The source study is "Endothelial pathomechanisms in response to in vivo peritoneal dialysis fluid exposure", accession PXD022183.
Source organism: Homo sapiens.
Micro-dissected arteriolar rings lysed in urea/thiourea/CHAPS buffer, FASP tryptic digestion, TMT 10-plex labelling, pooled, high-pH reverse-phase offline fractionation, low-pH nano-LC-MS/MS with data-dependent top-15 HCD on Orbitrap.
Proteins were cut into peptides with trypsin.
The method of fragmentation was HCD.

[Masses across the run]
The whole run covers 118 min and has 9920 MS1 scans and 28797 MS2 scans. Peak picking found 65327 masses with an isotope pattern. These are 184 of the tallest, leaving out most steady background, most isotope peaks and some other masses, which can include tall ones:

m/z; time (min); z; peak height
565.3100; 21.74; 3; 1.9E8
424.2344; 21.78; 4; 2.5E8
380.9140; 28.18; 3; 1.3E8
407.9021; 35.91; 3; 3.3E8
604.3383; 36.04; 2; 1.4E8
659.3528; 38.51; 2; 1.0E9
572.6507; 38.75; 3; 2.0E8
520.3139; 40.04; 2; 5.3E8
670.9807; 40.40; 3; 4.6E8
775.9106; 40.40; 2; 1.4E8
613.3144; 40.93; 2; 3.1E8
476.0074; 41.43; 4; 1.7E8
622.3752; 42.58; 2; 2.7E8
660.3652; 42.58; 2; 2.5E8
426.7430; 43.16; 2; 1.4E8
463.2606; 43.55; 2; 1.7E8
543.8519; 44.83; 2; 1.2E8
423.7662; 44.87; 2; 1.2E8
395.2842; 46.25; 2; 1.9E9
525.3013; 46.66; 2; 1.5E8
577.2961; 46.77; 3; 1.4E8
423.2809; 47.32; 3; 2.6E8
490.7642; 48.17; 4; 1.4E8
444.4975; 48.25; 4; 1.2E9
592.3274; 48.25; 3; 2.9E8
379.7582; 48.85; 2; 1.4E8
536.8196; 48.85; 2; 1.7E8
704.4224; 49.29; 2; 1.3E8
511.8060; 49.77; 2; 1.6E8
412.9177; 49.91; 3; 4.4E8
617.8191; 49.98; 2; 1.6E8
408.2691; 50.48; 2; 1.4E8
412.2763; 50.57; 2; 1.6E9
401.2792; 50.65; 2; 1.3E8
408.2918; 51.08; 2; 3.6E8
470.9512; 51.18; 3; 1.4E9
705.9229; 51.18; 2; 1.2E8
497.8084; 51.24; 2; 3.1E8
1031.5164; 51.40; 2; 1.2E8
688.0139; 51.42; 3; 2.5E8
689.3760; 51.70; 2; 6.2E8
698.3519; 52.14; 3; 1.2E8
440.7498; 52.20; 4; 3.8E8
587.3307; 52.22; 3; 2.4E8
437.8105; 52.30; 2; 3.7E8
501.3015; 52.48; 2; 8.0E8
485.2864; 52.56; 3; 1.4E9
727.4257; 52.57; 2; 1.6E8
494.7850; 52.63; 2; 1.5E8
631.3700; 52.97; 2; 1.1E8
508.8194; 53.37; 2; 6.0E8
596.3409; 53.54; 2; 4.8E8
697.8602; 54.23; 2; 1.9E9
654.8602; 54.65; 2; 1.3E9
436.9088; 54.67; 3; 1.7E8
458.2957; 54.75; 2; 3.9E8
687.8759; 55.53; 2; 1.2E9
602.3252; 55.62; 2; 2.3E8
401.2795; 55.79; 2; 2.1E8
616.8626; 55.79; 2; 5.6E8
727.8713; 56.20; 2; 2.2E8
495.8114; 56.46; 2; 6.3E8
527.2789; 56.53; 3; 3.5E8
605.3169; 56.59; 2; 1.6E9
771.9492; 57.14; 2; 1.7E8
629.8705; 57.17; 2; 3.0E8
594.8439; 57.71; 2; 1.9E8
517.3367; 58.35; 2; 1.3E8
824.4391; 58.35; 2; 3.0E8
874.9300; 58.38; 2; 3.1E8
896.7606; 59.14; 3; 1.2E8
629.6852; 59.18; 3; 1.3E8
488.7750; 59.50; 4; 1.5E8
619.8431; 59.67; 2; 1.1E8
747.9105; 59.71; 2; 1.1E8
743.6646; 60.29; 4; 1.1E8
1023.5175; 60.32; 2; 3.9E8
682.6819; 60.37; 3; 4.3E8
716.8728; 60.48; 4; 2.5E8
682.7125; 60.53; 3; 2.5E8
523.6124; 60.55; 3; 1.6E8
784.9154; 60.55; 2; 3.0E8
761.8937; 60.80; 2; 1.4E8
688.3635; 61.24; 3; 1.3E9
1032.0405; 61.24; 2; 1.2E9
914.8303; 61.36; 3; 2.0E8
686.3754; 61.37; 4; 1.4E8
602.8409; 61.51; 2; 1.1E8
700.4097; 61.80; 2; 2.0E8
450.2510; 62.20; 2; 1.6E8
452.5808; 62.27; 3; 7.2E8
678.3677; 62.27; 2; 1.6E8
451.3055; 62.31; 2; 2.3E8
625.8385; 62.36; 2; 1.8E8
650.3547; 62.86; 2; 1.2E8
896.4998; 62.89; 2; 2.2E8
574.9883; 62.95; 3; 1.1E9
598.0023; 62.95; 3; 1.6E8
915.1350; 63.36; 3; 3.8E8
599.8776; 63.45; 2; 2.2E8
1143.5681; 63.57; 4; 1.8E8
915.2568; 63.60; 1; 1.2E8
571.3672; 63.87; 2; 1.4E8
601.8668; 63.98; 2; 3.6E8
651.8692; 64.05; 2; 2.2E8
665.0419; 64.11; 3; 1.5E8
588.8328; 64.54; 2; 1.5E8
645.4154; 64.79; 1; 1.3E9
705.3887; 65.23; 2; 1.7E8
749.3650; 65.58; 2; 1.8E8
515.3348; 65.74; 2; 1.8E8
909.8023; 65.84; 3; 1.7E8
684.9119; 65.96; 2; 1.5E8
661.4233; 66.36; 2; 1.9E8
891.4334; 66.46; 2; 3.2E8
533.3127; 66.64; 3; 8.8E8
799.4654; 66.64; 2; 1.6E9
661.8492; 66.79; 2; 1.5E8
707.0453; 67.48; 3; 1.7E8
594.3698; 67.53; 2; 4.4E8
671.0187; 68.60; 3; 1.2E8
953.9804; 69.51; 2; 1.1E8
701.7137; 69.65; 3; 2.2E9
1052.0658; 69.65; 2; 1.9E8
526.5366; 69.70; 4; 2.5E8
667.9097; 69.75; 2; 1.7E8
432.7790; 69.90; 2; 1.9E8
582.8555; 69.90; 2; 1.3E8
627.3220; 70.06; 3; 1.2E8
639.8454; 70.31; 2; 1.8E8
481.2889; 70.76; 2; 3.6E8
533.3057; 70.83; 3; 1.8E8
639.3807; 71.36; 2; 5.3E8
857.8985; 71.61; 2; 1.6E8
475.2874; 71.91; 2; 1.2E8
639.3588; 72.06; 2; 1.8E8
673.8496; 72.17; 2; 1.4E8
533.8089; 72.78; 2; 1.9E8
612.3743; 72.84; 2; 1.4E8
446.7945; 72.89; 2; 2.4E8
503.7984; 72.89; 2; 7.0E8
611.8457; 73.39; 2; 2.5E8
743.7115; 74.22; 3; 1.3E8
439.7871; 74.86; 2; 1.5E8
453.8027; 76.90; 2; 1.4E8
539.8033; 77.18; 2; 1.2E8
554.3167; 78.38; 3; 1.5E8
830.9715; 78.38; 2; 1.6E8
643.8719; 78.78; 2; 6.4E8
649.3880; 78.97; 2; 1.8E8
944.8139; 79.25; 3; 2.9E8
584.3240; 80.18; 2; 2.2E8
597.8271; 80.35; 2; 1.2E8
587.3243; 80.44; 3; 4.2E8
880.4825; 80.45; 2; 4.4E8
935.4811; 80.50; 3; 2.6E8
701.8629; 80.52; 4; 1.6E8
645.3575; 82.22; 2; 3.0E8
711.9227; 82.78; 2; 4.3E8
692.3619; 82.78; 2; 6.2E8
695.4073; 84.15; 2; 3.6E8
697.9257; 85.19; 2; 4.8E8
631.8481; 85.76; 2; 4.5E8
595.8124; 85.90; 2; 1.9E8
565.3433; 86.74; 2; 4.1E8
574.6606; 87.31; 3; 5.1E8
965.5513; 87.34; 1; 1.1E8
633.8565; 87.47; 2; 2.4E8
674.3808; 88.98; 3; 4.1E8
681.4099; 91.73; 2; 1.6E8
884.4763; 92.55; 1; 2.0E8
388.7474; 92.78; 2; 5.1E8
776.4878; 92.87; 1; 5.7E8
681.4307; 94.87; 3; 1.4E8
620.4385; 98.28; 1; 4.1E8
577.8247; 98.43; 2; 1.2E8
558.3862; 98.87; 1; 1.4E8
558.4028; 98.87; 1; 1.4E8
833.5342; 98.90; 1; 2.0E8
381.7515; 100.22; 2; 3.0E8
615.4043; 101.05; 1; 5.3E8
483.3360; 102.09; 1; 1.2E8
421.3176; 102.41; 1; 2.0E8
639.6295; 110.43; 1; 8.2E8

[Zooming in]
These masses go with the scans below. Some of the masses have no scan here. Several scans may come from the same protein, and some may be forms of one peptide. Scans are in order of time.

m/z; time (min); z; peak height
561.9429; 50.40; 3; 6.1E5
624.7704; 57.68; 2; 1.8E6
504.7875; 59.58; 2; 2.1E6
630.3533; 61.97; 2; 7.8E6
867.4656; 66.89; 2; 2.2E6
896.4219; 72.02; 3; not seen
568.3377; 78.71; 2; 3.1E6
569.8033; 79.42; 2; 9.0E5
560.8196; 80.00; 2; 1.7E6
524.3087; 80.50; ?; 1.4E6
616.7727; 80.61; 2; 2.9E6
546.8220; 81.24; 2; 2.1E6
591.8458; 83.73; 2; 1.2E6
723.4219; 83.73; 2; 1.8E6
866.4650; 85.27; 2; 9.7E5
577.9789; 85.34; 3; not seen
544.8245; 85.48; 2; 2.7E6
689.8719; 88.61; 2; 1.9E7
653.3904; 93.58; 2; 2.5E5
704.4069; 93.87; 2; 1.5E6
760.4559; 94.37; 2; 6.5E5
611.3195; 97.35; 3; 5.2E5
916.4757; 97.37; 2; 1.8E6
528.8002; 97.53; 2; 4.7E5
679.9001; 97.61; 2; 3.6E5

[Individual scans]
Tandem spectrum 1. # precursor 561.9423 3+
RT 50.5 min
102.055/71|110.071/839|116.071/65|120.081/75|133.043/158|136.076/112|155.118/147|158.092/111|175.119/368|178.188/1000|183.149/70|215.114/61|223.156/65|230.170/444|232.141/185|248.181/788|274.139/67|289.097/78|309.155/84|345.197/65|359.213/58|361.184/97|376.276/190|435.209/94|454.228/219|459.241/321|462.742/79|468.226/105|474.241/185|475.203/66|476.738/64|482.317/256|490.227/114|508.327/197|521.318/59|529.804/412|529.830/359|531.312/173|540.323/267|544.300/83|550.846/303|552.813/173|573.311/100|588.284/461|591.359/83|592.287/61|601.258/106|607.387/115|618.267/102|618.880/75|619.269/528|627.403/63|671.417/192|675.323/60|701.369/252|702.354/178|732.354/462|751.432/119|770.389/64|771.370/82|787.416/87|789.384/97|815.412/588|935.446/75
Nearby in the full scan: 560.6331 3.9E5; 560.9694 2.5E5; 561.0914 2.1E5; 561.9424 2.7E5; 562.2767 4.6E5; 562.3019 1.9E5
Peak identities: 175.12 y1 +R, 232.14 y2 +G, 361.18 y3 +E, 490.23 y4 +E, 619.27 y5 +E, 732.35 y6 +L, 435.21 y7^2+ +H, 459.24 b2 +(tmt)-ND, 588.28 b3 +E, 701.37 b4 +L, 815.41 b5 +N, 476.74 b6^2+ +H, 158.09 y1-NH3, 215.11 y2-NH3, 601.26 y5-H2O, 935.45 b6-NH3, 468.23 b6-NH3^2+, 787.42 a5, 102.06 immonium E, 110.07 immonium H, 230.17 whole tag
Assignment: (tmt)-NDELNHLEEEGR 99%
Source protein: E3 ubiquitin-protein ligase RNF213 (RNF213, Q63HN8)

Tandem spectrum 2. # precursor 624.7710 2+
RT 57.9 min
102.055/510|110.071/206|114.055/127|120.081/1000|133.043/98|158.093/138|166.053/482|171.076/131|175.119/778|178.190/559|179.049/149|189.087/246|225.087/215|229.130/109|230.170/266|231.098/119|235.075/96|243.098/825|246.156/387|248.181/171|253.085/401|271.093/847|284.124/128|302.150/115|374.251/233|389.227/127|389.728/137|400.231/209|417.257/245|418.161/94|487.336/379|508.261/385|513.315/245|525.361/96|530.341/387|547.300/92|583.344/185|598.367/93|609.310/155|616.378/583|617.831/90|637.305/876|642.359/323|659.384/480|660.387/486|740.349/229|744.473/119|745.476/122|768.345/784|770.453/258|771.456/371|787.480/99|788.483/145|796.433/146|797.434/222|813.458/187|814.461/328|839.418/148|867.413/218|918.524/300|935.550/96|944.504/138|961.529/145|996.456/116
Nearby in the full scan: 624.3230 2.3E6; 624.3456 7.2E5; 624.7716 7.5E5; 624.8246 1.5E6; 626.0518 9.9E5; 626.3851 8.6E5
Peak identities: 166.05 y1 +M(ox), 253.09 y2 +S, 508.26 b2 +(tmt)-YD, 637.31 b3 +E, 768.35 b4 +M, 867.41 b5 +V, 996.46 b6 +E, 189.09 y2-CH4SO, 235.08 y2-H2O, 609.31 a3, 740.35 a4, 839.42 a5, 102.06 immonium E, 230.17 whole tag
Assignment: (tmt)-YDEMVESM(ox) 99%
Source protein: 14-3-3 protein epsilon (YWHAE, P62258)

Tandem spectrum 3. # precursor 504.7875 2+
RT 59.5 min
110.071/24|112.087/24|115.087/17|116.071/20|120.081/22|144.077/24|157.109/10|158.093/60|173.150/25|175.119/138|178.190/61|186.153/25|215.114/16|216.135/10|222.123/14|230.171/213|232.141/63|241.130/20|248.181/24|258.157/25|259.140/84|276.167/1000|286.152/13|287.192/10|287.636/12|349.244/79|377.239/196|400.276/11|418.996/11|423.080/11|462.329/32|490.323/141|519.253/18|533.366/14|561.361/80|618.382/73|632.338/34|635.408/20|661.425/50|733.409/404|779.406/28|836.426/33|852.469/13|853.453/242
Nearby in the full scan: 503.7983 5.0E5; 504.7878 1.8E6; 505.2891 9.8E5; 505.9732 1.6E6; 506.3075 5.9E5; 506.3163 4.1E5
Peak identities: 175.12 y1 +R, 276.17 y2 +T, 519.25 y5 +AGD, 632.34 y6 +L, 377.24 b1 +(tmt)-F, 490.32 b2 +L, 561.36 b3 +A, 618.38 b4 +G, 733.41 b5 +D, 157.11 y1-H2O, 158.09 y1-NH3, 258.16 y2-H2O, 259.14 y2-NH3, 349.24 a1, 462.33 a2, 533.37 a3, 112.09 immonium R-NH3, 120.08 immonium F, 230.17 whole tag
Assignment: (tmt)-FLAGDTR 99%
Source protein: Eosinophil peroxidase (EPX, P11678) (or a close relative)

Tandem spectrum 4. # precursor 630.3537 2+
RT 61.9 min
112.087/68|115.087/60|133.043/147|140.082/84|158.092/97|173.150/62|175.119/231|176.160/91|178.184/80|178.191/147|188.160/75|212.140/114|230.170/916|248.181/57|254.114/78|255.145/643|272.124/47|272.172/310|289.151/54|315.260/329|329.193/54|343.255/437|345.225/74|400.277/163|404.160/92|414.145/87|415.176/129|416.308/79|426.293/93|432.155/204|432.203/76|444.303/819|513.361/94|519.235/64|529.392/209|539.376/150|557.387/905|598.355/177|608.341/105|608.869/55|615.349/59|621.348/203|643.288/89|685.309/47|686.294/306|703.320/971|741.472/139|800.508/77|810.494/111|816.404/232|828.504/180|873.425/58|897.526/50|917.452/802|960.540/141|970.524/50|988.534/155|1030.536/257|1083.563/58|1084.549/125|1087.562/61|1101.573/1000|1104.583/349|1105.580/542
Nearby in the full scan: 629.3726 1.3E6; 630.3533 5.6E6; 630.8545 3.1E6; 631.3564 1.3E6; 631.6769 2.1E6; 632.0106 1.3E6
Peak identities: 175.12 y1 +R, 272.17 y2 +P, 432.20 y3 +C(cam), 519.24 y4 +S, 703.32 y6 +PS, 816.40 y7 +I, 917.45 y8 +T, 343.26 b1 +(tmt)-L, 444.30 b2 +T, 557.39 b3 +I, 741.47 b5 +PS, 828.50 b6 +S, 988.53 b7 +C(cam), 158.09 y1-NH3, 255.15 y2-NH3, 415.18 y3-NH3, 685.31 y6-H2O, 686.29 y6-NH3, 426.29 b2-H2O, 539.38 b3-H2O, 810.49 b6-H2O, 970.52 b7-H2O, 315.26 a1, 416.31 a2, 529.39 a3, 800.51 a6, 960.54 a7, 621.35 prec-H2O^2+, 254.11 internal-PSS-H2O, 272.12 internal-PSS, 432.16 internal-PSSC(cam), 112.09 immonium R-NH3, 133.04 immonium C(cam), 230.17 whole tag
Assignment: (tmt)-LTIPSSC(cam)PR 99%
Source protein: Mitogen-activated protein kinase kinase kinase 20 (MAP3K20, Q9NYL2)

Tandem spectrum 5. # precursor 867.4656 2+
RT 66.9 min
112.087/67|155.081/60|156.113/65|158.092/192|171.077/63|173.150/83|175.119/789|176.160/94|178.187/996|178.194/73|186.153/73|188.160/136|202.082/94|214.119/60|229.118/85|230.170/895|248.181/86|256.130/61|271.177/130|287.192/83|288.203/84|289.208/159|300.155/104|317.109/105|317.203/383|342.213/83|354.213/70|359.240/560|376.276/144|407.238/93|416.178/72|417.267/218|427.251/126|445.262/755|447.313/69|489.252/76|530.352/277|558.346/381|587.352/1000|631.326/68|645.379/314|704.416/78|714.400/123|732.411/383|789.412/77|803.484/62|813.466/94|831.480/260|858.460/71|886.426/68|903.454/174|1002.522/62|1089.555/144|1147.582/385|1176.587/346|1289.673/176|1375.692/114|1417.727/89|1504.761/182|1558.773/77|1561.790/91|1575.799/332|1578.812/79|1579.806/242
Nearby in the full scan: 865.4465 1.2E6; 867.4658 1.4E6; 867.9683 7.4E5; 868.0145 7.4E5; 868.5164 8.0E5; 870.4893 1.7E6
Peak identities: 175.12 y1 +R, 288.20 y2 +L, 359.24 y3 +A, 587.35 y5 +VE, 789.41 y7 +SD, 903.45 y8 +N, 1002.52 y9 +V, 1089.56 y10 +S, 1176.59 y11 +S, 1289.67 y12 +I, 1417.73 y13 +Q, 317.20 b1 +(tmt)-S, 445.26 b2 +Q, 558.35 b3 +I, 645.38 b4 +S, 732.41 b5 +S, 831.48 b6 +V, 1147.58 b9 +NSD, 1375.69 b11 +VE, 158.09 y1-NH3, 271.18 y2-NH3, 342.21 y3-NH3, 886.43 y8-NH3, 427.25 b2-H2O, 714.40 b5-H2O, 813.47 b6-H2O, 289.21 a1, 417.27 a2, 530.35 a3, 704.42 a5, 803.48 a6, 858.46 prec-H2O^2+, 202.08 internal-NS, 214.12 internal-VN, 229.12 internal-VE, 300.16 internal-VEA, 317.11 internal-NSD, 416.18 internal-VNSD, 112.09 immonium R-NH3, 230.17 whole tag
Assignment: (tmt)-SQISSVNSDVEALR 99%
Source protein: Myosin phosphatase Rho-interacting protein (MPRIP, Q6WCQ1)

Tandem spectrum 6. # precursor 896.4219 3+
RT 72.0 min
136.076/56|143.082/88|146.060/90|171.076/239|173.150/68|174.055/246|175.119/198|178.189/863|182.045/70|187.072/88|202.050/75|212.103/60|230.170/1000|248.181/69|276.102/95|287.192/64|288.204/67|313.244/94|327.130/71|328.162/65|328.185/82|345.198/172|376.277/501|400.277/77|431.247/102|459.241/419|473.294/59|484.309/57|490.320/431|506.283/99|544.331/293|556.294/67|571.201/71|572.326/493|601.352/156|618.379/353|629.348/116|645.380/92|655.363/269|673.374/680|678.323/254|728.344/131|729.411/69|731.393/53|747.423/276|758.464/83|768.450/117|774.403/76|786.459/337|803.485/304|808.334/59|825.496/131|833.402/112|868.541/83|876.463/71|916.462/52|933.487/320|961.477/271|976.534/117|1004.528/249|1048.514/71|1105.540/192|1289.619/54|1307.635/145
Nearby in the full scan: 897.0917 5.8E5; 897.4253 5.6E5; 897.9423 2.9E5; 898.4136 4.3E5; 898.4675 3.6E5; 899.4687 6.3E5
Peak identities: 376.28 y1 +K(tmt), 490.32 y2 +N, 618.38 y3 +Q, 747.42 y4 +E, 876.46 y5 +E, 933.49 y6 +G, 1048.51 y7 +D, 1105.54 y8 +G, 345.20 b1 +(tmt)-D, 459.24 b2 +N, 572.33 b3 +L, 673.37 b4 +T, 786.46 b5 +L, 1004.53 b6 +W(diox), 1307.64 b9 +TSD, 473.29 y2-NH3, 601.35 y3-NH3, 729.41 y4-H2O, 916.46 y6-NH3, 655.36 b4-H2O, 768.45 b5-H2O, 1289.62 b9-H2O, 431.25 a2, 544.33 a3, 645.38 a4, 758.46 a5, 976.53 a6, 187.07 internal-GE, 276.10 internal-M(ox)Q, 230.17 whole tag
Assignment: (tmt)-DNLTLW(diox)TSDM(ox)QGDGEEQNK(tmt) 90%
Source protein: 14-3-3 protein epsilon (YWHAE, P62258)

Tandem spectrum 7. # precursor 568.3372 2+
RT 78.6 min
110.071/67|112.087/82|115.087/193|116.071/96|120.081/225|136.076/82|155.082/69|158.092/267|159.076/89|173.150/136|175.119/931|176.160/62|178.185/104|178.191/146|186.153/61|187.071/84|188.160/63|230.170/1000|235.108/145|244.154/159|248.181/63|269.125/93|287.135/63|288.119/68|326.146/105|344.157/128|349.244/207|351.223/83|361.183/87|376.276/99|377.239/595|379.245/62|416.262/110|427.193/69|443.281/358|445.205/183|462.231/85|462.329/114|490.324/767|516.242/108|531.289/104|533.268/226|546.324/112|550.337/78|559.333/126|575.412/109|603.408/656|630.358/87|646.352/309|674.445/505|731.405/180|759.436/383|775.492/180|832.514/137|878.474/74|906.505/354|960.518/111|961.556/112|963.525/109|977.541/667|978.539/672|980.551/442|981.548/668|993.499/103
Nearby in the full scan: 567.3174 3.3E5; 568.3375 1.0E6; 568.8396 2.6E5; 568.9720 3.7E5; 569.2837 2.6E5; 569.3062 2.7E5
Peak identities: 175.12 y1 +R, 361.18 y3 +GE, 462.23 y4 +T, 533.27 y5 +A, 646.35 y6 +I, 759.44 y7 +L, 377.24 b1 +(tmt)-F, 490.32 b2 +L, 603.41 b3 +I, 674.45 b4 +A, 775.49 b5 +T, 832.51 b6 +G, 961.56 b7 +E, 158.09 y1-NH3, 287.14 y2-NH3, 344.16 y3-NH3, 445.21 y4-NH3, 516.24 y5-NH3, 349.24 a1, 462.33 a2, 575.41 a3, 559.33 prec-H2O^2+, 159.08 internal-TG, 187.07 internal-GE, 288.12 internal-TGE, 112.09 immonium R-NH3, 120.08 immonium F, 230.17 whole tag
Assignment: (tmt)-FLIATGER 99%
Source protein: Thioredoxin reductase 1, cytoplasmic (TXNRD1, Q16881)

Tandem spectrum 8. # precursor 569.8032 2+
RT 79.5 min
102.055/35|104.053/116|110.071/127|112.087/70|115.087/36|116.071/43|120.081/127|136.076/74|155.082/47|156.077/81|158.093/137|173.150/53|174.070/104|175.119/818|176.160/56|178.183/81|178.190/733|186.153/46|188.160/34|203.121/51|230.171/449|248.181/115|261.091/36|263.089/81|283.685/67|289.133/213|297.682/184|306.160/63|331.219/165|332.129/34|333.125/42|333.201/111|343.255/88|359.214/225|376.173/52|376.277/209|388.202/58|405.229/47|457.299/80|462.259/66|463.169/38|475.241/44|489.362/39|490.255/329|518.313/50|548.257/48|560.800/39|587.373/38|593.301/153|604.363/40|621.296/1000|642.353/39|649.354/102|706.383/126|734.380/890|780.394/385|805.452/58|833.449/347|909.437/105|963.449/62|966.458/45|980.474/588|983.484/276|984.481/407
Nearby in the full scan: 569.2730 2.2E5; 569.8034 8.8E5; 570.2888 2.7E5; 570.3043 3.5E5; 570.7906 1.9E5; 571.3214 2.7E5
Peak identities: 175.12 y1 +R, 306.16 y2 +M, 405.23 y3 +V, 518.31 y4 +I, 649.35 y5 +M, 780.39 y6 +M, 359.21 b1 +(tmt)-E, 490.26 b2 +M, 621.30 b3 +M, 734.38 b4 +I, 833.45 b5 +V, 158.09 y1-NH3, 289.13 y2-NH3, 388.20 y3-NH3, 331.22 a1, 462.26 a2, 593.30 a3, 706.38 a4, 805.45 a5, 560.80 prec-H2O^2+, 263.09 internal-MM, 376.17 internal-MMI, 475.24 internal-MMIV, 102.06 immonium E, 104.05 immonium M, 112.09 immonium R-NH3, 230.17 whole tag
Assignment: (tmt)-EMMIVMR 99%
Source protein: DNA repair protein RAD50 (RAD50, Q92878)

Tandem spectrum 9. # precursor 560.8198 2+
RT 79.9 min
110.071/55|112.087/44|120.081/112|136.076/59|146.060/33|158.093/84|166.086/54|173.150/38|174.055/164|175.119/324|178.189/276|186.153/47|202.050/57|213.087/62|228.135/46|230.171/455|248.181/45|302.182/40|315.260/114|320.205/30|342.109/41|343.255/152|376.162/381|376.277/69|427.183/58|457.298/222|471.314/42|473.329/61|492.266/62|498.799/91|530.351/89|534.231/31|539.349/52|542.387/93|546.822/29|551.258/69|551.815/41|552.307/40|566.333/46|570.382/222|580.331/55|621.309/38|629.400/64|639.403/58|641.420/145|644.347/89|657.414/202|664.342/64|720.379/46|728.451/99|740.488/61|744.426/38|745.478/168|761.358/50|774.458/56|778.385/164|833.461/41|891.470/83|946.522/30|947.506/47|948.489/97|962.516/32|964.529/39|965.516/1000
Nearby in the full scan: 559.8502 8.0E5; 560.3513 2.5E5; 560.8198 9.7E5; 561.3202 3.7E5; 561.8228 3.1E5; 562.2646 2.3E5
Peak identities: 175.12 y1 +R, 551.26 y4 +SAW(diox), 664.34 y5 +L, 778.39 y6 +N, 343.26 b1 +(tmt)-L, 457.30 b2 +N, 570.38 b3 +L, 657.41 b4 +S, 728.45 b5 +A, 946.52 b6 +W(diox), 158.09 y1-NH3, 376.16 y2-NH3, 534.23 y4-NH3, 761.36 y6-NH3, 639.40 b4-H2O, 315.26 a1, 542.39 a3, 551.82 prec-H2O^2+, 552.31 prec-NH3^2+, 112.09 immonium R-NH3, 230.17 whole tag
Assignment: (tmt)-LNLSAW(diox)R 90%
Source protein: Eosinophil peroxidase (EPX, P11678)

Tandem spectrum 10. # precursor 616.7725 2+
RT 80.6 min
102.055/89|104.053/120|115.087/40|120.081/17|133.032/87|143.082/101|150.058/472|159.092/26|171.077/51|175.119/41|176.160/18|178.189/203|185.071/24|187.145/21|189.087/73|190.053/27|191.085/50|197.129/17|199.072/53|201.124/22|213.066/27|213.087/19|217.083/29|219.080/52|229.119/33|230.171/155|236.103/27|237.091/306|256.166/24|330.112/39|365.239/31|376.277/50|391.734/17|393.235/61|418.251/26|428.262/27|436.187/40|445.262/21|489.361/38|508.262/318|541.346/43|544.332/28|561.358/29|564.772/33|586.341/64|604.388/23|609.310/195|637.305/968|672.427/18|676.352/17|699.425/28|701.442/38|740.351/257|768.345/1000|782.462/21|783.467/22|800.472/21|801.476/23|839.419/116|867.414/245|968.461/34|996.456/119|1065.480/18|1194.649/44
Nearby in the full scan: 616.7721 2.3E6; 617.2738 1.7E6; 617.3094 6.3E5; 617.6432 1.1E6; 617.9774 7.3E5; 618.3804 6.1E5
Compared with scan 2, the neutral mass is about 16.00 Da lighter. Recurring here: scan 2's b2, b3, b4, b5 and b6. Moved by the same mass: that scan's y1 to 150.06, y2 to 237.09.
Peak identities: 150.06 y1 +M, 237.09 y2 +S, 393.24 b1 +(tmt)-Y, 508.26 b2 +D, 637.31 b3 +E, 768.35 b4 +M, 867.41 b5 +V, 996.46 b6 +E, 219.08 y2-H2O, 1065.48 b7-H2O, 365.24 a1, 609.31 a3, 740.35 a4, 839.42 a5, 968.46 a6, 189.09 internal-ES-CO, 199.07 internal-ES-H2O, 201.12 internal-VE-CO, 217.08 internal-ES, 229.12 internal-VE, 102.06 immonium E, 104.05 immonium M, 230.17 whole tag
Assignment: (tmt)-YDEMVESM 99%
Source protein: 14-3-3 protein epsilon (YWHAE, P62258)

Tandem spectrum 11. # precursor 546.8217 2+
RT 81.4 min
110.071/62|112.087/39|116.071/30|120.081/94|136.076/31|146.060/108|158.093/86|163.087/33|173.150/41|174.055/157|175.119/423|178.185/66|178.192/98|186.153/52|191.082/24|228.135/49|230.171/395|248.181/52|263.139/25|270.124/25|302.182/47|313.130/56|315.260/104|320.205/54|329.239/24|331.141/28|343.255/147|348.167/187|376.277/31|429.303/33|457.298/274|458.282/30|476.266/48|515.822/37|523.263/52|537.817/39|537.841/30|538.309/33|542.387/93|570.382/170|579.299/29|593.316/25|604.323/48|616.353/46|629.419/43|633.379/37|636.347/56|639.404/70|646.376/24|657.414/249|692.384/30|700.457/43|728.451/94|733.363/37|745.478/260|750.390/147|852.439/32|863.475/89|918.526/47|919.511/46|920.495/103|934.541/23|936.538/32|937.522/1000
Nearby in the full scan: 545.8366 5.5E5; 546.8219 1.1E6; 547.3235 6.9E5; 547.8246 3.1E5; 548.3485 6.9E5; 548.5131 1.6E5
Relative to scan 9, this peptide measures about 28.00 Da lighter. The peaks in common include that scan's b1, b2, b3, b4, b5 and y1. Moved by the same mass: scan 9's b6 to 918.53, y4 to 523.26, y5 to 636.35, y6 to 750.39.
Peak identities: 175.12 y1 +R, 523.26 y4 +SAW(kyn), 636.35 y5 +L, 750.39 y6 +N, 343.26 b1 +(tmt)-L, 457.30 b2 +N, 570.38 b3 +L, 657.41 b4 +S, 728.45 b5 +A, 918.53 b6 +W(kyn), 158.09 y1-NH3, 348.17 y2-NH3, 733.36 y6-NH3, 639.40 b4-H2O, 315.26 a1, 429.30 a2, 542.39 a3, 629.42 a4, 700.46 a5, 537.82 prec-H2O^2+, 538.31 prec-NH3^2+, 112.09 immonium R-NH3, 230.17 whole tag
Assignment: (tmt)-LNLSAW(kyn)R 90%
Source protein: Eosinophil peroxidase (EPX, P11678)

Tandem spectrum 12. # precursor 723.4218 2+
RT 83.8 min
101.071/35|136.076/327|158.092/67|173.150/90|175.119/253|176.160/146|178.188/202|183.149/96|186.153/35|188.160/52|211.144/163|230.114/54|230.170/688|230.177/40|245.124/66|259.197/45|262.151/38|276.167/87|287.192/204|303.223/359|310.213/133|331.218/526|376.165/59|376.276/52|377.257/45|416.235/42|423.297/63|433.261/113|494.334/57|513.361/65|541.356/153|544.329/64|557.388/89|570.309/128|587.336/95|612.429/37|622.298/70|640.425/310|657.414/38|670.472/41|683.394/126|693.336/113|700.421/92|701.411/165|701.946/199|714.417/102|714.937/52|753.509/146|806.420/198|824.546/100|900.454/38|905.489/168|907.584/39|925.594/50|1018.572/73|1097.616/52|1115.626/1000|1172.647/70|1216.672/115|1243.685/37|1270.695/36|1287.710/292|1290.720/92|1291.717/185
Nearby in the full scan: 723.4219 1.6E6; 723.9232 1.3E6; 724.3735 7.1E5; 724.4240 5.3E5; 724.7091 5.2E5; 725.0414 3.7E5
Peak identities: 175.12 y1 +R, 262.15 y2 +S, 622.30 y5 +TQM, 693.34 y6 +A, 806.42 y7 +L, 905.49 y8 +V, 1018.57 y9 +L, 1115.63 y10 +P, 331.22 b1 +(tmt)-T, 541.36 b3 +PL, 640.43 b4 +V, 753.51 b5 +L, 824.55 b6 +A, 925.59 b7 +T, 158.09 y1-NH3, 245.12 y2-NH3, 376.17 y3-NH3, 1097.62 y10-H2O, 907.58 b7-H2O, 303.22 a1, 513.36 a3, 612.43 a4, 714.42 prec-H2O^2+, 183.15 internal-PL-CO, 211.14 internal-PL, 230.11 internal-TQ, 310.21 internal-PLV, 423.30 internal-PLVL, 494.33 internal-PLVLA, 101.07 immonium Q, 230.17 whole tag
Assignment: (tmt)-TPLVLATQMSR 99%
Source protein: Uveal autoantigen with coiled-coil domains and ankyrin repeats (UACA, Q9BZF9)

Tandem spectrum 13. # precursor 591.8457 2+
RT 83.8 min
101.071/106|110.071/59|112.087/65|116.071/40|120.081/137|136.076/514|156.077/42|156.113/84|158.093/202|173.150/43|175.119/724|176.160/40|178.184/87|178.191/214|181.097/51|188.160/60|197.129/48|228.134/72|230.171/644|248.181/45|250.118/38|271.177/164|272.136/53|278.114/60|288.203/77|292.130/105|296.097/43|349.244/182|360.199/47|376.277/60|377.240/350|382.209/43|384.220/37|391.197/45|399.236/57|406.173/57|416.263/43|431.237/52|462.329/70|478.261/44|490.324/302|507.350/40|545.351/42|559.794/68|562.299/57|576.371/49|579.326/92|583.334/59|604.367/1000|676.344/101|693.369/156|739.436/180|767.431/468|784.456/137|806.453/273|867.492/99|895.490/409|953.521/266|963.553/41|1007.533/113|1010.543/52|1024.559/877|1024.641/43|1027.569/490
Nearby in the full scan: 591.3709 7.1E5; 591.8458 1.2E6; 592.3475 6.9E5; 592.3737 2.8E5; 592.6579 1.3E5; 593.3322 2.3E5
Peak identities: 175.12 y1 +R, 288.20 y2 +L, 416.26 y3 +Q, 579.33 y4 +Y, 693.37 y5 +N, 806.45 y6 +L, 377.24 b1 +(tmt)-F, 490.32 b2 +L, 604.37 b3 +N, 767.43 b4 +Y, 895.49 b5 +Q, 158.09 y1-NH3, 271.18 y2-NH3, 399.24 y3-NH3, 562.30 y4-NH3, 676.34 y5-NH3, 349.24 a1, 462.33 a2, 576.37 a3, 739.44 a4, 867.49 a5, 583.33 prec-NH3^2+, 228.13 internal-LN, 250.12 internal-NY-CO, 278.11 internal-NY, 292.13 internal-YQ, 391.20 internal-LNY, 406.17 internal-NYQ, 101.07 immonium Q, 112.09 immonium R-NH3, 120.08 immonium F, 136.08 immonium Y, 230.17 whole tag
Assignment: (tmt)-FLNYQLR 99%
Source protein: E3 ubiquitin-protein ligase RNF213 (RNF213, Q63HN8)

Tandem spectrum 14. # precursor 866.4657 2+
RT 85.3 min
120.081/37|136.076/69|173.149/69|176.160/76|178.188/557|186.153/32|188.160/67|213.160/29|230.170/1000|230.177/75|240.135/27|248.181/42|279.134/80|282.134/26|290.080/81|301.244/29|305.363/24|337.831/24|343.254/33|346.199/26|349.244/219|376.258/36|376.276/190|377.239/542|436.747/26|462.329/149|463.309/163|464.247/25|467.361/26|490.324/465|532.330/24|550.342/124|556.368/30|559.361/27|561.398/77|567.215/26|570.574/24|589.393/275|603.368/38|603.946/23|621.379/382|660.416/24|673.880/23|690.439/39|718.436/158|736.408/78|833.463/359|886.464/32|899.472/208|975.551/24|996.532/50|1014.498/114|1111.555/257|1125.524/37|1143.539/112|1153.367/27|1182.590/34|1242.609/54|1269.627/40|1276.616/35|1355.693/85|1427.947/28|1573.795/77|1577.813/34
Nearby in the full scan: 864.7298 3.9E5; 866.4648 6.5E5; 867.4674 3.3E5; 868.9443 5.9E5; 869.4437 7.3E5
Peak identities: 376.28 y1 +K(tmt), 463.31 y2 +S, 550.34 y3 +S, 621.38 y4 +A, 736.41 y5 +D, 899.47 y6 +Y, 1014.50 y7 +D, 1143.54 y8 +E, 1242.61 y9 +V, 1355.69 y10 +L, 377.24 b1 +(tmt)-F, 490.32 b2 +L, 589.39 b3 +V, 718.44 b4 +E, 833.46 b5 +D, 996.53 b6 +Y, 1111.56 b7 +D, 1182.59 b8 +A, 1269.63 b9 +S, 532.33 y3-H2O, 603.37 y4-H2O, 1125.52 y8-H2O, 349.24 a1, 462.33 a2, 561.40 a3, 690.44 a4, 213.16 internal-LV, 120.08 immonium F, 136.08 immonium Y, 230.17 whole tag
Assignment: (tmt)-FLVEDYDASSK(tmt) 99%
Source protein: 1-phosphatidylinositol 4,5-bisphosphate phosphodiesterase delta-1 (PLCD1, P51178)

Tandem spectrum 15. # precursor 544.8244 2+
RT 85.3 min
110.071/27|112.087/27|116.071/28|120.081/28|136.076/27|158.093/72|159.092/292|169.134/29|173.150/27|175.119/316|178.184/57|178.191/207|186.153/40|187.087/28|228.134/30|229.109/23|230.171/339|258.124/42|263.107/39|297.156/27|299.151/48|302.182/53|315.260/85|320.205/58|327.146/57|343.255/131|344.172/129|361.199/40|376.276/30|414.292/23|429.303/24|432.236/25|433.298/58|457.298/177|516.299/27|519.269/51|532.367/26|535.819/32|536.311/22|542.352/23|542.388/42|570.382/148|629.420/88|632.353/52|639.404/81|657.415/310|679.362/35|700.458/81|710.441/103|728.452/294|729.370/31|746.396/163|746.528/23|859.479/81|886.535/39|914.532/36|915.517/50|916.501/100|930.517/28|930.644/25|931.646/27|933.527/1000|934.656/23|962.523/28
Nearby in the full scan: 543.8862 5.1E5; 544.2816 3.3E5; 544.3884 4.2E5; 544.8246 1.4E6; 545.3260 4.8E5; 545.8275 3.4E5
Compared with scan 11, the neutral mass is about 3.99 Da lighter. Shared peaks include that scan's b1, b2, b3, b4, b5 and y1. Moved by the same mass: that scan's b6 to 914.53, y4 to 519.27, y5 to 632.35, y6 to 746.40.
Peak identities: 175.12 y1 +R, 361.20 y2 +W, 432.24 y3 +A, 519.27 y4 +S, 632.35 y5 +L, 746.40 y6 +N, 343.26 b1 +(tmt)-L, 457.30 b2 +N, 570.38 b3 +L, 657.42 b4 +S, 728.45 b5 +A, 914.53 b6 +W, 158.09 y1-NH3, 344.17 y2-NH3, 729.37 y6-NH3, 639.40 b4-H2O, 710.44 b5-H2O, 315.26 a1, 429.30 a2, 542.39 a3, 629.42 a4, 700.46 a5, 886.54 a6, 535.82 prec-H2O^2+, 536.31 prec-NH3^2+, 228.13 internal-NL, 258.12 internal-AW, 112.09 immonium R-NH3, 159.09 immonium W, 230.17 whole tag
Assignment: (tmt)-LNLSAWR 99%
Source protein: Eosinophil peroxidase (EPX, P11678)

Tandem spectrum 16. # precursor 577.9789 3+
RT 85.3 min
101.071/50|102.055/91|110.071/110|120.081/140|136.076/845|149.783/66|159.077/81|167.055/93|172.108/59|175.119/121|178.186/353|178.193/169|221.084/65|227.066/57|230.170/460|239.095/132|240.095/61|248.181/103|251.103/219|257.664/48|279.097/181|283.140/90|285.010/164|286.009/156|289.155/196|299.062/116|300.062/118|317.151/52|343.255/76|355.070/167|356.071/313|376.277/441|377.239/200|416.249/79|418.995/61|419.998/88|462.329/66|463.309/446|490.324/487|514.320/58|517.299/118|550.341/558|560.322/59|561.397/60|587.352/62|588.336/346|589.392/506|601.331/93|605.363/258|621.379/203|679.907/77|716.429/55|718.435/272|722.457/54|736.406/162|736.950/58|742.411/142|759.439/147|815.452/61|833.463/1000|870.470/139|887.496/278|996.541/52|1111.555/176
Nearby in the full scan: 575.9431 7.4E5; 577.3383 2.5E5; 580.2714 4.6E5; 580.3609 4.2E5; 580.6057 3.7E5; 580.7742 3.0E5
The same neutral mass as scan 14, at another charge and at about the same time. The peaks in common include that scan's b4, b5, b7, y1, y2, y3, y4 and y5.
Peak identities: 376.28 y1 +K(tmt), 463.31 y2 +S, 550.34 y3 +S, 621.38 y4 +A, 736.41 y5 +D, 377.24 b1 +(tmt)-F, 490.32 b2 +L, 589.39 b3 +V, 718.44 b4 +E, 833.46 b5 +D, 1111.56 b7 +YD, 815.45 b5-H2O, 462.33 a2, 561.40 a3, 159.08 internal-AS, 251.10 internal-DY-CO, 279.10 internal-DY, 102.06 immonium E, 120.08 immonium F, 136.08 immonium Y, 230.17 whole tag
Assignment: (tmt)-FLVEDYDASSK(tmt) 99%
Source protein: 1-phosphatidylinositol 4,5-bisphosphate phosphodiesterase delta-1 (PLCD1, P51178)

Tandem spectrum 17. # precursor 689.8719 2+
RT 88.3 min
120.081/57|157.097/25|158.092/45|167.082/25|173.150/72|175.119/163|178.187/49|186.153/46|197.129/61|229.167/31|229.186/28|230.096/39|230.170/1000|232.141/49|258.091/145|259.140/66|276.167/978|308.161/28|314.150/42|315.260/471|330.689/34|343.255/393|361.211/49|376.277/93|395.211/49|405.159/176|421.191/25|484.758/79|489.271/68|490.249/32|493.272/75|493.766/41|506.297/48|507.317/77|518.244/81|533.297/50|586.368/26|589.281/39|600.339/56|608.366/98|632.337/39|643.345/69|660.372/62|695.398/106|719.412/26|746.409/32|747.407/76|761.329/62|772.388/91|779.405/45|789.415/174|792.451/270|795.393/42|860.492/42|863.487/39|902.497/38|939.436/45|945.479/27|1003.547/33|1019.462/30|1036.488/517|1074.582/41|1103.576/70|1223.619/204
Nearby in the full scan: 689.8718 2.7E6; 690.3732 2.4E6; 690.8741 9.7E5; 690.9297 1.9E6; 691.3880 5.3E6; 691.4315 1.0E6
Compared with scan 3, the neutral mass is about 370.17 Da heavier. The peaks in common include that scan's y1, y2 and y6. Moved by the same mass: scan 3's b1 to 747.41 (b4 here), b2 to 860.49 (b5 here), b5 to 1103.58 (b8 here).
Peak identities: 175.12 y1 +R, 276.17 y2 +T, 632.34 y6, 779.41 y7 +F, 939.44 y8 +C(cam), 1036.49 y9 +P, 343.26 b1 +(tmt)-I, 600.34 b3 +PC(cam), 747.41 b4 +F, 860.49 b5 +L, 1103.58 b8 +AGD, 158.09 y1-NH3, 259.14 y2-NH3, 308.16 y6-NH3^2+, 1019.46 y9-NH3, 315.26 a1, 719.41 a4, 230.10 internal-PC(cam)-CO, 258.09 internal-PC(cam), 405.16 internal-PC(cam)F, 421.19 internal-C(cam)FL, 518.24 internal-PC(cam)FL, 589.28 internal-PC(cam)FLA, 120.08 immonium F, 230.17 whole tag
Assignment: (tmt)-IPC(cam)FLAGDTR 99%
Source protein: Eosinophil peroxidase (EPX, P11678) (or a close relative)

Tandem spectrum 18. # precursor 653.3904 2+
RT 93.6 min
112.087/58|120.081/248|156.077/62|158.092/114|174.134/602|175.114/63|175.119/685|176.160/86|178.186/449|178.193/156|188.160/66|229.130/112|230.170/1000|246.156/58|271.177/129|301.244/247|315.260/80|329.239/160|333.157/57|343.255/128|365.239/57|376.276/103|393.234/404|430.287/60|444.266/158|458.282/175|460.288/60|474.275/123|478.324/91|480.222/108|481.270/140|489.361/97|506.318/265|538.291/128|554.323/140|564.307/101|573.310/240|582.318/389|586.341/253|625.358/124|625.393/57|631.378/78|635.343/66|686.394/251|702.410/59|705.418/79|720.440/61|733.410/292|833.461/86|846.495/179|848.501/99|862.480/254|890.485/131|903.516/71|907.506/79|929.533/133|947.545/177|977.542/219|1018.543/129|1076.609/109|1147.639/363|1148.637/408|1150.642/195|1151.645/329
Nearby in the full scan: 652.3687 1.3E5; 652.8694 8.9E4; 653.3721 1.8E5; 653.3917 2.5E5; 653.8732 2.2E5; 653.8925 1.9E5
Peak identities: 175.12 y1 +R, 246.16 y2 +A, 460.29 y4 +TI, 720.44 y6 +FL, 848.50 y7 +Q, 977.54 y8 +E, 329.24 b1 +(tmt)-V, 458.28 b2 +E, 586.34 b3 +Q, 733.41 b4 +F, 846.50 b5 +L, 947.55 b6 +T, 158.09 y1-NH3, 229.13 y2-NH3, 929.53 b6-H2O, 301.24 a1, 430.29 a2, 705.42 a4, 112.09 immonium R-NH3, 120.08 immonium F, 230.17 whole tag
Assignment: (tmt)-VEQFLTIAR 99%
Source protein: Death-inducer obliterator 1 (DIDO1, Q9BTC0)

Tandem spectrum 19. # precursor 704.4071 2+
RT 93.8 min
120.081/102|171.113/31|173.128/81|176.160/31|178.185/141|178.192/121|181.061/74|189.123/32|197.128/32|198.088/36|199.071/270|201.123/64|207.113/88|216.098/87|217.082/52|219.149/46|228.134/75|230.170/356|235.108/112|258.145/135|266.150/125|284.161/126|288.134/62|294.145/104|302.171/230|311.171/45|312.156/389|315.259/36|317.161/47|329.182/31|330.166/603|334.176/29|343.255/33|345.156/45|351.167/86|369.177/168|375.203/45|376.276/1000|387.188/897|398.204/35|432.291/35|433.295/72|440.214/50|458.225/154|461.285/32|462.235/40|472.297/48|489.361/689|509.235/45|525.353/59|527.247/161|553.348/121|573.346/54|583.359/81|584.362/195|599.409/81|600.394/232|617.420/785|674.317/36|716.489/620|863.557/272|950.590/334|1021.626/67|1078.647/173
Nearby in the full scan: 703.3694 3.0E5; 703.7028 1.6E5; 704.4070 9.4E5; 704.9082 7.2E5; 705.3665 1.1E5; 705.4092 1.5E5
Peak identities: 376.28 y1 +K(tmt), 489.36 y2 +I, 617.42 y3 +Q, 716.49 y4 +V, 863.56 y5 +F, 950.59 y6 +S, 1021.63 y7 +A, 1078.65 y8 +G, 217.08 b2 +(ac)-SS, 330.17 b3 +L, 387.19 b4 +G, 458.23 b5 +A, 599.41 y3-H2O, 600.39 y3-NH3, 199.07 b2-H2O, 312.16 b3-H2O, 369.18 b4-H2O, 440.21 b5-H2O, 527.25 b6-H2O, 674.32 b7-H2O, 302.17 a3, 171.11 internal-LG, 173.13 internal-SL-CO, 198.09 internal-GAS-H2O, 201.12 internal-SL, 207.11 internal-SF-CO, 216.10 internal-GAS, 228.13 internal-VQ, 235.11 internal-SF, 258.15 internal-SLG, 329.18 internal-SLGA, 334.18 internal-SFV, 375.20 internal-FVQ, 462.24 internal-SFVQ, 120.08 immonium F, 230.17 whole tag
Assignment: (ac)-SSLGASFVQIK(tmt) 99%
Source protein: Mitogen-activated protein kinase kinase kinase 20 (MAP3K20, Q9NYL2)

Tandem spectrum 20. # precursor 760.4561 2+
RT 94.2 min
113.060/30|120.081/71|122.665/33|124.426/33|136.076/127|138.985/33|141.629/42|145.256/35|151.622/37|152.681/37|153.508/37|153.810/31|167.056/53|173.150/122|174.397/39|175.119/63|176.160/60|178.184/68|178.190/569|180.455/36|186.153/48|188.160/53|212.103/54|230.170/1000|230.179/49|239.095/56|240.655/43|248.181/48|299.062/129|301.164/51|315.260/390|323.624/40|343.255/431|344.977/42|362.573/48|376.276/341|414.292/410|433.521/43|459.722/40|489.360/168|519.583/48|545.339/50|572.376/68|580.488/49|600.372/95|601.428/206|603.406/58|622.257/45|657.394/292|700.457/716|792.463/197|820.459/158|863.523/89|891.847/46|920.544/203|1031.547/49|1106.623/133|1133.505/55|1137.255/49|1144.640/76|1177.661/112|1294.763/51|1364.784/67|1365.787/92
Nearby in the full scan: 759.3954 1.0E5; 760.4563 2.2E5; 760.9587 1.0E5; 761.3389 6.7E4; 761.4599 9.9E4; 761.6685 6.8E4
Peak identities: 376.28 y1 +K(tmt), 489.36 y2 +L, 603.41 y3 +N, 700.46 y4 +P, 863.52 y5 +Y, 920.54 y6 +G, 1106.62 y7 +W, 1177.66 y8 +A, 343.26 b1 +(tmt)-I, 414.29 b2 +A, 600.37 b3 +W, 657.39 b4 +G, 820.46 b5 +Y, 1031.55 b7 +PN, 1144.64 b8 +L, 315.26 a1, 572.38 a3, 792.46 a5, 212.10 internal-PN, 136.08 immonium Y, 230.17 whole tag
Assignment: (tmt)-IAWGYPNLK(tmt) 99%
Source protein: Large ribosomal subunit protein uL30 (RPL7, P18124)

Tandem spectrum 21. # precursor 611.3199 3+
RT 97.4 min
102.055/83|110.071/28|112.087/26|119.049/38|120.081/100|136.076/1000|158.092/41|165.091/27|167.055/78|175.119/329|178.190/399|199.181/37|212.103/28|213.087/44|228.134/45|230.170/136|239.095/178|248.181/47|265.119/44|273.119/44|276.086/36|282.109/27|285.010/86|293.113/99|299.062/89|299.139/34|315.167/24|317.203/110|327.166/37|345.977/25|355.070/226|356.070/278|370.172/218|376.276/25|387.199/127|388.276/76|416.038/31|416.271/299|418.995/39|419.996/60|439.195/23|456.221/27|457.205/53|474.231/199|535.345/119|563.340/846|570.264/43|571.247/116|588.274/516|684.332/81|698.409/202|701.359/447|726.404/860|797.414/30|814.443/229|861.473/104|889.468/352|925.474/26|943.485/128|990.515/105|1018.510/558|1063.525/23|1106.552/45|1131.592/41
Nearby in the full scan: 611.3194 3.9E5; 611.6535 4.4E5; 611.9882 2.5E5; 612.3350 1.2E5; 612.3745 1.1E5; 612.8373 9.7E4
Peak identities: 175.12 y1 +R, 387.20 y3 +PD, 474.23 y4 +S, 588.27 y5 +N, 701.36 y6 +L, 814.44 y7 +I, 943.49 y8 +E, 1106.55 y9 +Y, 317.20 b1 +(tmt)-S, 416.27 b2 +V, 563.34 b3 +F, 726.40 b4 +Y, 889.47 b5 +Y, 1018.51 b6 +E, 1131.59 b7 +I, 158.09 y1-NH3, 273.12 y2-NH3, 370.17 y3-NH3, 456.22 y4-H2O, 457.21 y4-NH3, 570.26 y5-H2O, 571.25 y5-NH3, 684.33 y6-NH3, 797.41 y7-NH3, 925.47 y8-H2O, 388.28 a2, 535.35 a3, 698.41 a4, 861.47 a5, 990.52 a6, 213.09 internal-PD, 228.13 internal-LN, 265.12 internal-YE-CO, 293.11 internal-YE, 315.17 internal-LNS, 102.06 immonium E, 112.09 immonium R-NH3, 120.08 immonium F, 136.08 immonium Y, 230.17 whole tag
Assignment: (tmt)-SVFYYEILNSPDR 99%
Source protein: 14-3-3 protein epsilon (YWHAE, P62258)

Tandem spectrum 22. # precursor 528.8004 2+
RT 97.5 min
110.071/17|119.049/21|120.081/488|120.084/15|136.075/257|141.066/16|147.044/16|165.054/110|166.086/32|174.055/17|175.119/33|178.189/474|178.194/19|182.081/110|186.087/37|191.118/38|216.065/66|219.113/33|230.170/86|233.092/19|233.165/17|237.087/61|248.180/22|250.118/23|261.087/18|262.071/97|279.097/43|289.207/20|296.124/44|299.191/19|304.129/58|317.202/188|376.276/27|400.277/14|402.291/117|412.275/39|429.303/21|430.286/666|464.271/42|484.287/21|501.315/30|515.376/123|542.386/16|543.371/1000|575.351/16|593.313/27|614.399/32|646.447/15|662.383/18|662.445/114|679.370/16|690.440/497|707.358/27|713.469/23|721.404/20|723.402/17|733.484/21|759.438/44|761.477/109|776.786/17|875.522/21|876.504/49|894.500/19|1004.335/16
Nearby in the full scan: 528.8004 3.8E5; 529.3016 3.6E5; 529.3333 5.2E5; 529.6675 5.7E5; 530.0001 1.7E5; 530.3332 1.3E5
Peak identities: 182.08 y1 +Y, 296.12 y2 +N, 317.20 b1 +(tmt)-S, 430.29 b2 +I, 543.37 b3 +I, 690.44 b4 +F, 761.48 b5 +A, 875.52 b6 +N, 279.10 y2-NH3, 412.28 b2-H2O, 289.21 a1, 402.29 a2, 515.38 a3, 662.45 a4, 733.48 a5, 186.09 internal-AN, 191.12 internal-FA-CO, 219.11 internal-FA, 120.08 immonium F, 136.08 immonium Y, 230.17 whole tag
Assignment: (tmt)-SIIFANY 98%
Source protein: Ras-related GTP-binding protein A (RRAGA, Q7L523) (or a close relative)

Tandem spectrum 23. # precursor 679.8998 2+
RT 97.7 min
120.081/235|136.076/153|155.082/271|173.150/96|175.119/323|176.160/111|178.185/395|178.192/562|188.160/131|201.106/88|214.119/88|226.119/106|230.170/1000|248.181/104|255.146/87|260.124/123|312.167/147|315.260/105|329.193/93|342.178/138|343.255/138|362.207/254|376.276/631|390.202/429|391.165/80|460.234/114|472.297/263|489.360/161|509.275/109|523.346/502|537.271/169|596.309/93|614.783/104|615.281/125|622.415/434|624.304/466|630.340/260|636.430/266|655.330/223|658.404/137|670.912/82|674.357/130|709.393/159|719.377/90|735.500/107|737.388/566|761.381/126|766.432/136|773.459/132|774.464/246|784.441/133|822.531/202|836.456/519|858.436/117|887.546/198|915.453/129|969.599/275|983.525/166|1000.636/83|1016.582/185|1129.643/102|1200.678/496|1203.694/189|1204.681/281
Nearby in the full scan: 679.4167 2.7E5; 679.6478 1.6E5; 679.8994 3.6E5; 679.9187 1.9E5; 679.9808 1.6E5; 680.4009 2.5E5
Peak identities: 376.28 y1 +K(tmt), 523.35 y2 +F, 622.42 y3 +V, 735.50 y4 +I, 822.53 y5 +S, 969.60 y6 +F, 390.20 b1 +(tmt)-C(cam), 537.27 b2 +F, 624.30 b3 +S, 737.39 b4 +I, 836.46 b5 +V, 983.53 b6 +F, 719.38 b4-H2O, 362.21 a1, 509.28 a2, 596.31 a3, 709.39 a4, 120.08 immonium F, 230.17 whole tag
Assignment: (tmt)-C(cam)FSIVFK(tmt) 99%
Source protein: 1-phosphatidylinositol 4,5-bisphosphate phosphodiesterase delta-1 (PLCD1, P51178)

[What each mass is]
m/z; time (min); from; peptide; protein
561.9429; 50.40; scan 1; (tmt)-NDELNHLEEEGR; RNF213
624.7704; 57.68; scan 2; (tmt)-YDEMVESM(ox); YWHAE
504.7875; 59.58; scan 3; (tmt)-FLAGDTR; EPX (or a close relative)
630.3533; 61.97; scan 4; (tmt)-LTIPSSC(cam)PR; MAP3K20
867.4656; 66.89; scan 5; (tmt)-SQISSVNSDVEALR; MPRIP
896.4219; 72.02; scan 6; (tmt)-DNLTLW(diox)TSDM(ox)QGDGEEQNK(tmt); YWHAE
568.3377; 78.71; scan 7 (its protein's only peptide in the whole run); (tmt)-FLIATGER; TXNRD1 (rests on one peptide)
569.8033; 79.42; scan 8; (tmt)-EMMIVMR; RAD50
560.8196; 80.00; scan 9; (tmt)-LNLSAW(diox)R; EPX
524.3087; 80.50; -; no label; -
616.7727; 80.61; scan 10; (tmt)-YDEMVESM; YWHAE
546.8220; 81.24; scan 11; (tmt)-LNLSAW(kyn)R; EPX
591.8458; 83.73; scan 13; (tmt)-FLNYQLR; RNF213
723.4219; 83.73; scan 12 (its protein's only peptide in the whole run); (tmt)-TPLVLATQMSR; UACA (rests on one peptide)
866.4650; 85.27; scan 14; (tmt)-FLVEDYDASSK(tmt); PLCD1
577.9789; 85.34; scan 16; (tmt)-FLVEDYDASSK(tmt); PLCD1
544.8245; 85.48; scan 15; (tmt)-LNLSAWR; EPX
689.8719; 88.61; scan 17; (tmt)-IPC(cam)FLAGDTR; EPX (or a close relative)
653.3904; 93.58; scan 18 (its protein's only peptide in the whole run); (tmt)-VEQFLTIAR; DIDO1 (rests on one peptide)
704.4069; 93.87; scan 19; (ac)-SSLGASFVQIK(tmt); MAP3K20
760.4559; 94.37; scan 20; (tmt)-IAWGYPNLK(tmt); RPL7
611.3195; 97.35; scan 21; (tmt)-SVFYYEILNSPDR; YWHAE
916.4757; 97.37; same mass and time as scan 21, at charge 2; (tmt)-SVFYYEILNSPDR; YWHAE
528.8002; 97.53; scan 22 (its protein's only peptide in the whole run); (tmt)-SIIFANY; RRAGA (or a close relative) (rests on one peptide)
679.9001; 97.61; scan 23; (tmt)-C(cam)FSIVFK(tmt); PLCD1

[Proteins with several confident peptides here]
- Scans 1 and 13: 2 peptides of E3 ubiquitin-protein ligase RNF213 (RNF213, Q63HN8). These scans cover residues 2221-2227 and 4192-4203 of its 5207 residues.
- Scans 2, 6, 10 and 21: 3 peptides of 14-3-3 protein epsilon (YWHAE, P62258). These scans cover residues 20-27, 178-190 and 226-244 of its 255 residues.
- Scans 3, 9, 11, 15 and 17: 3 peptides of Eosinophil peroxidase (EPX, P11678). These scans cover residues 368-377 and 707-713 of its 715 residues. 2 of the peptides could also come from a close relative.
- Scans 4 and 19: 2 peptides of Mitogen-activated protein kinase kinase kinase 20 (MAP3K20, Q9NYL2). These scans cover residues 2-12 and 225-233 of its 800 residues.
- Scans 14, 16 and 23: 2 peptides of 1-phosphatidylinositol 4,5-bisphosphate phosphodiesterase delta-1 (PLCD1, P51178). These scans cover residues 96-102 and 702-712 of its 756 residues.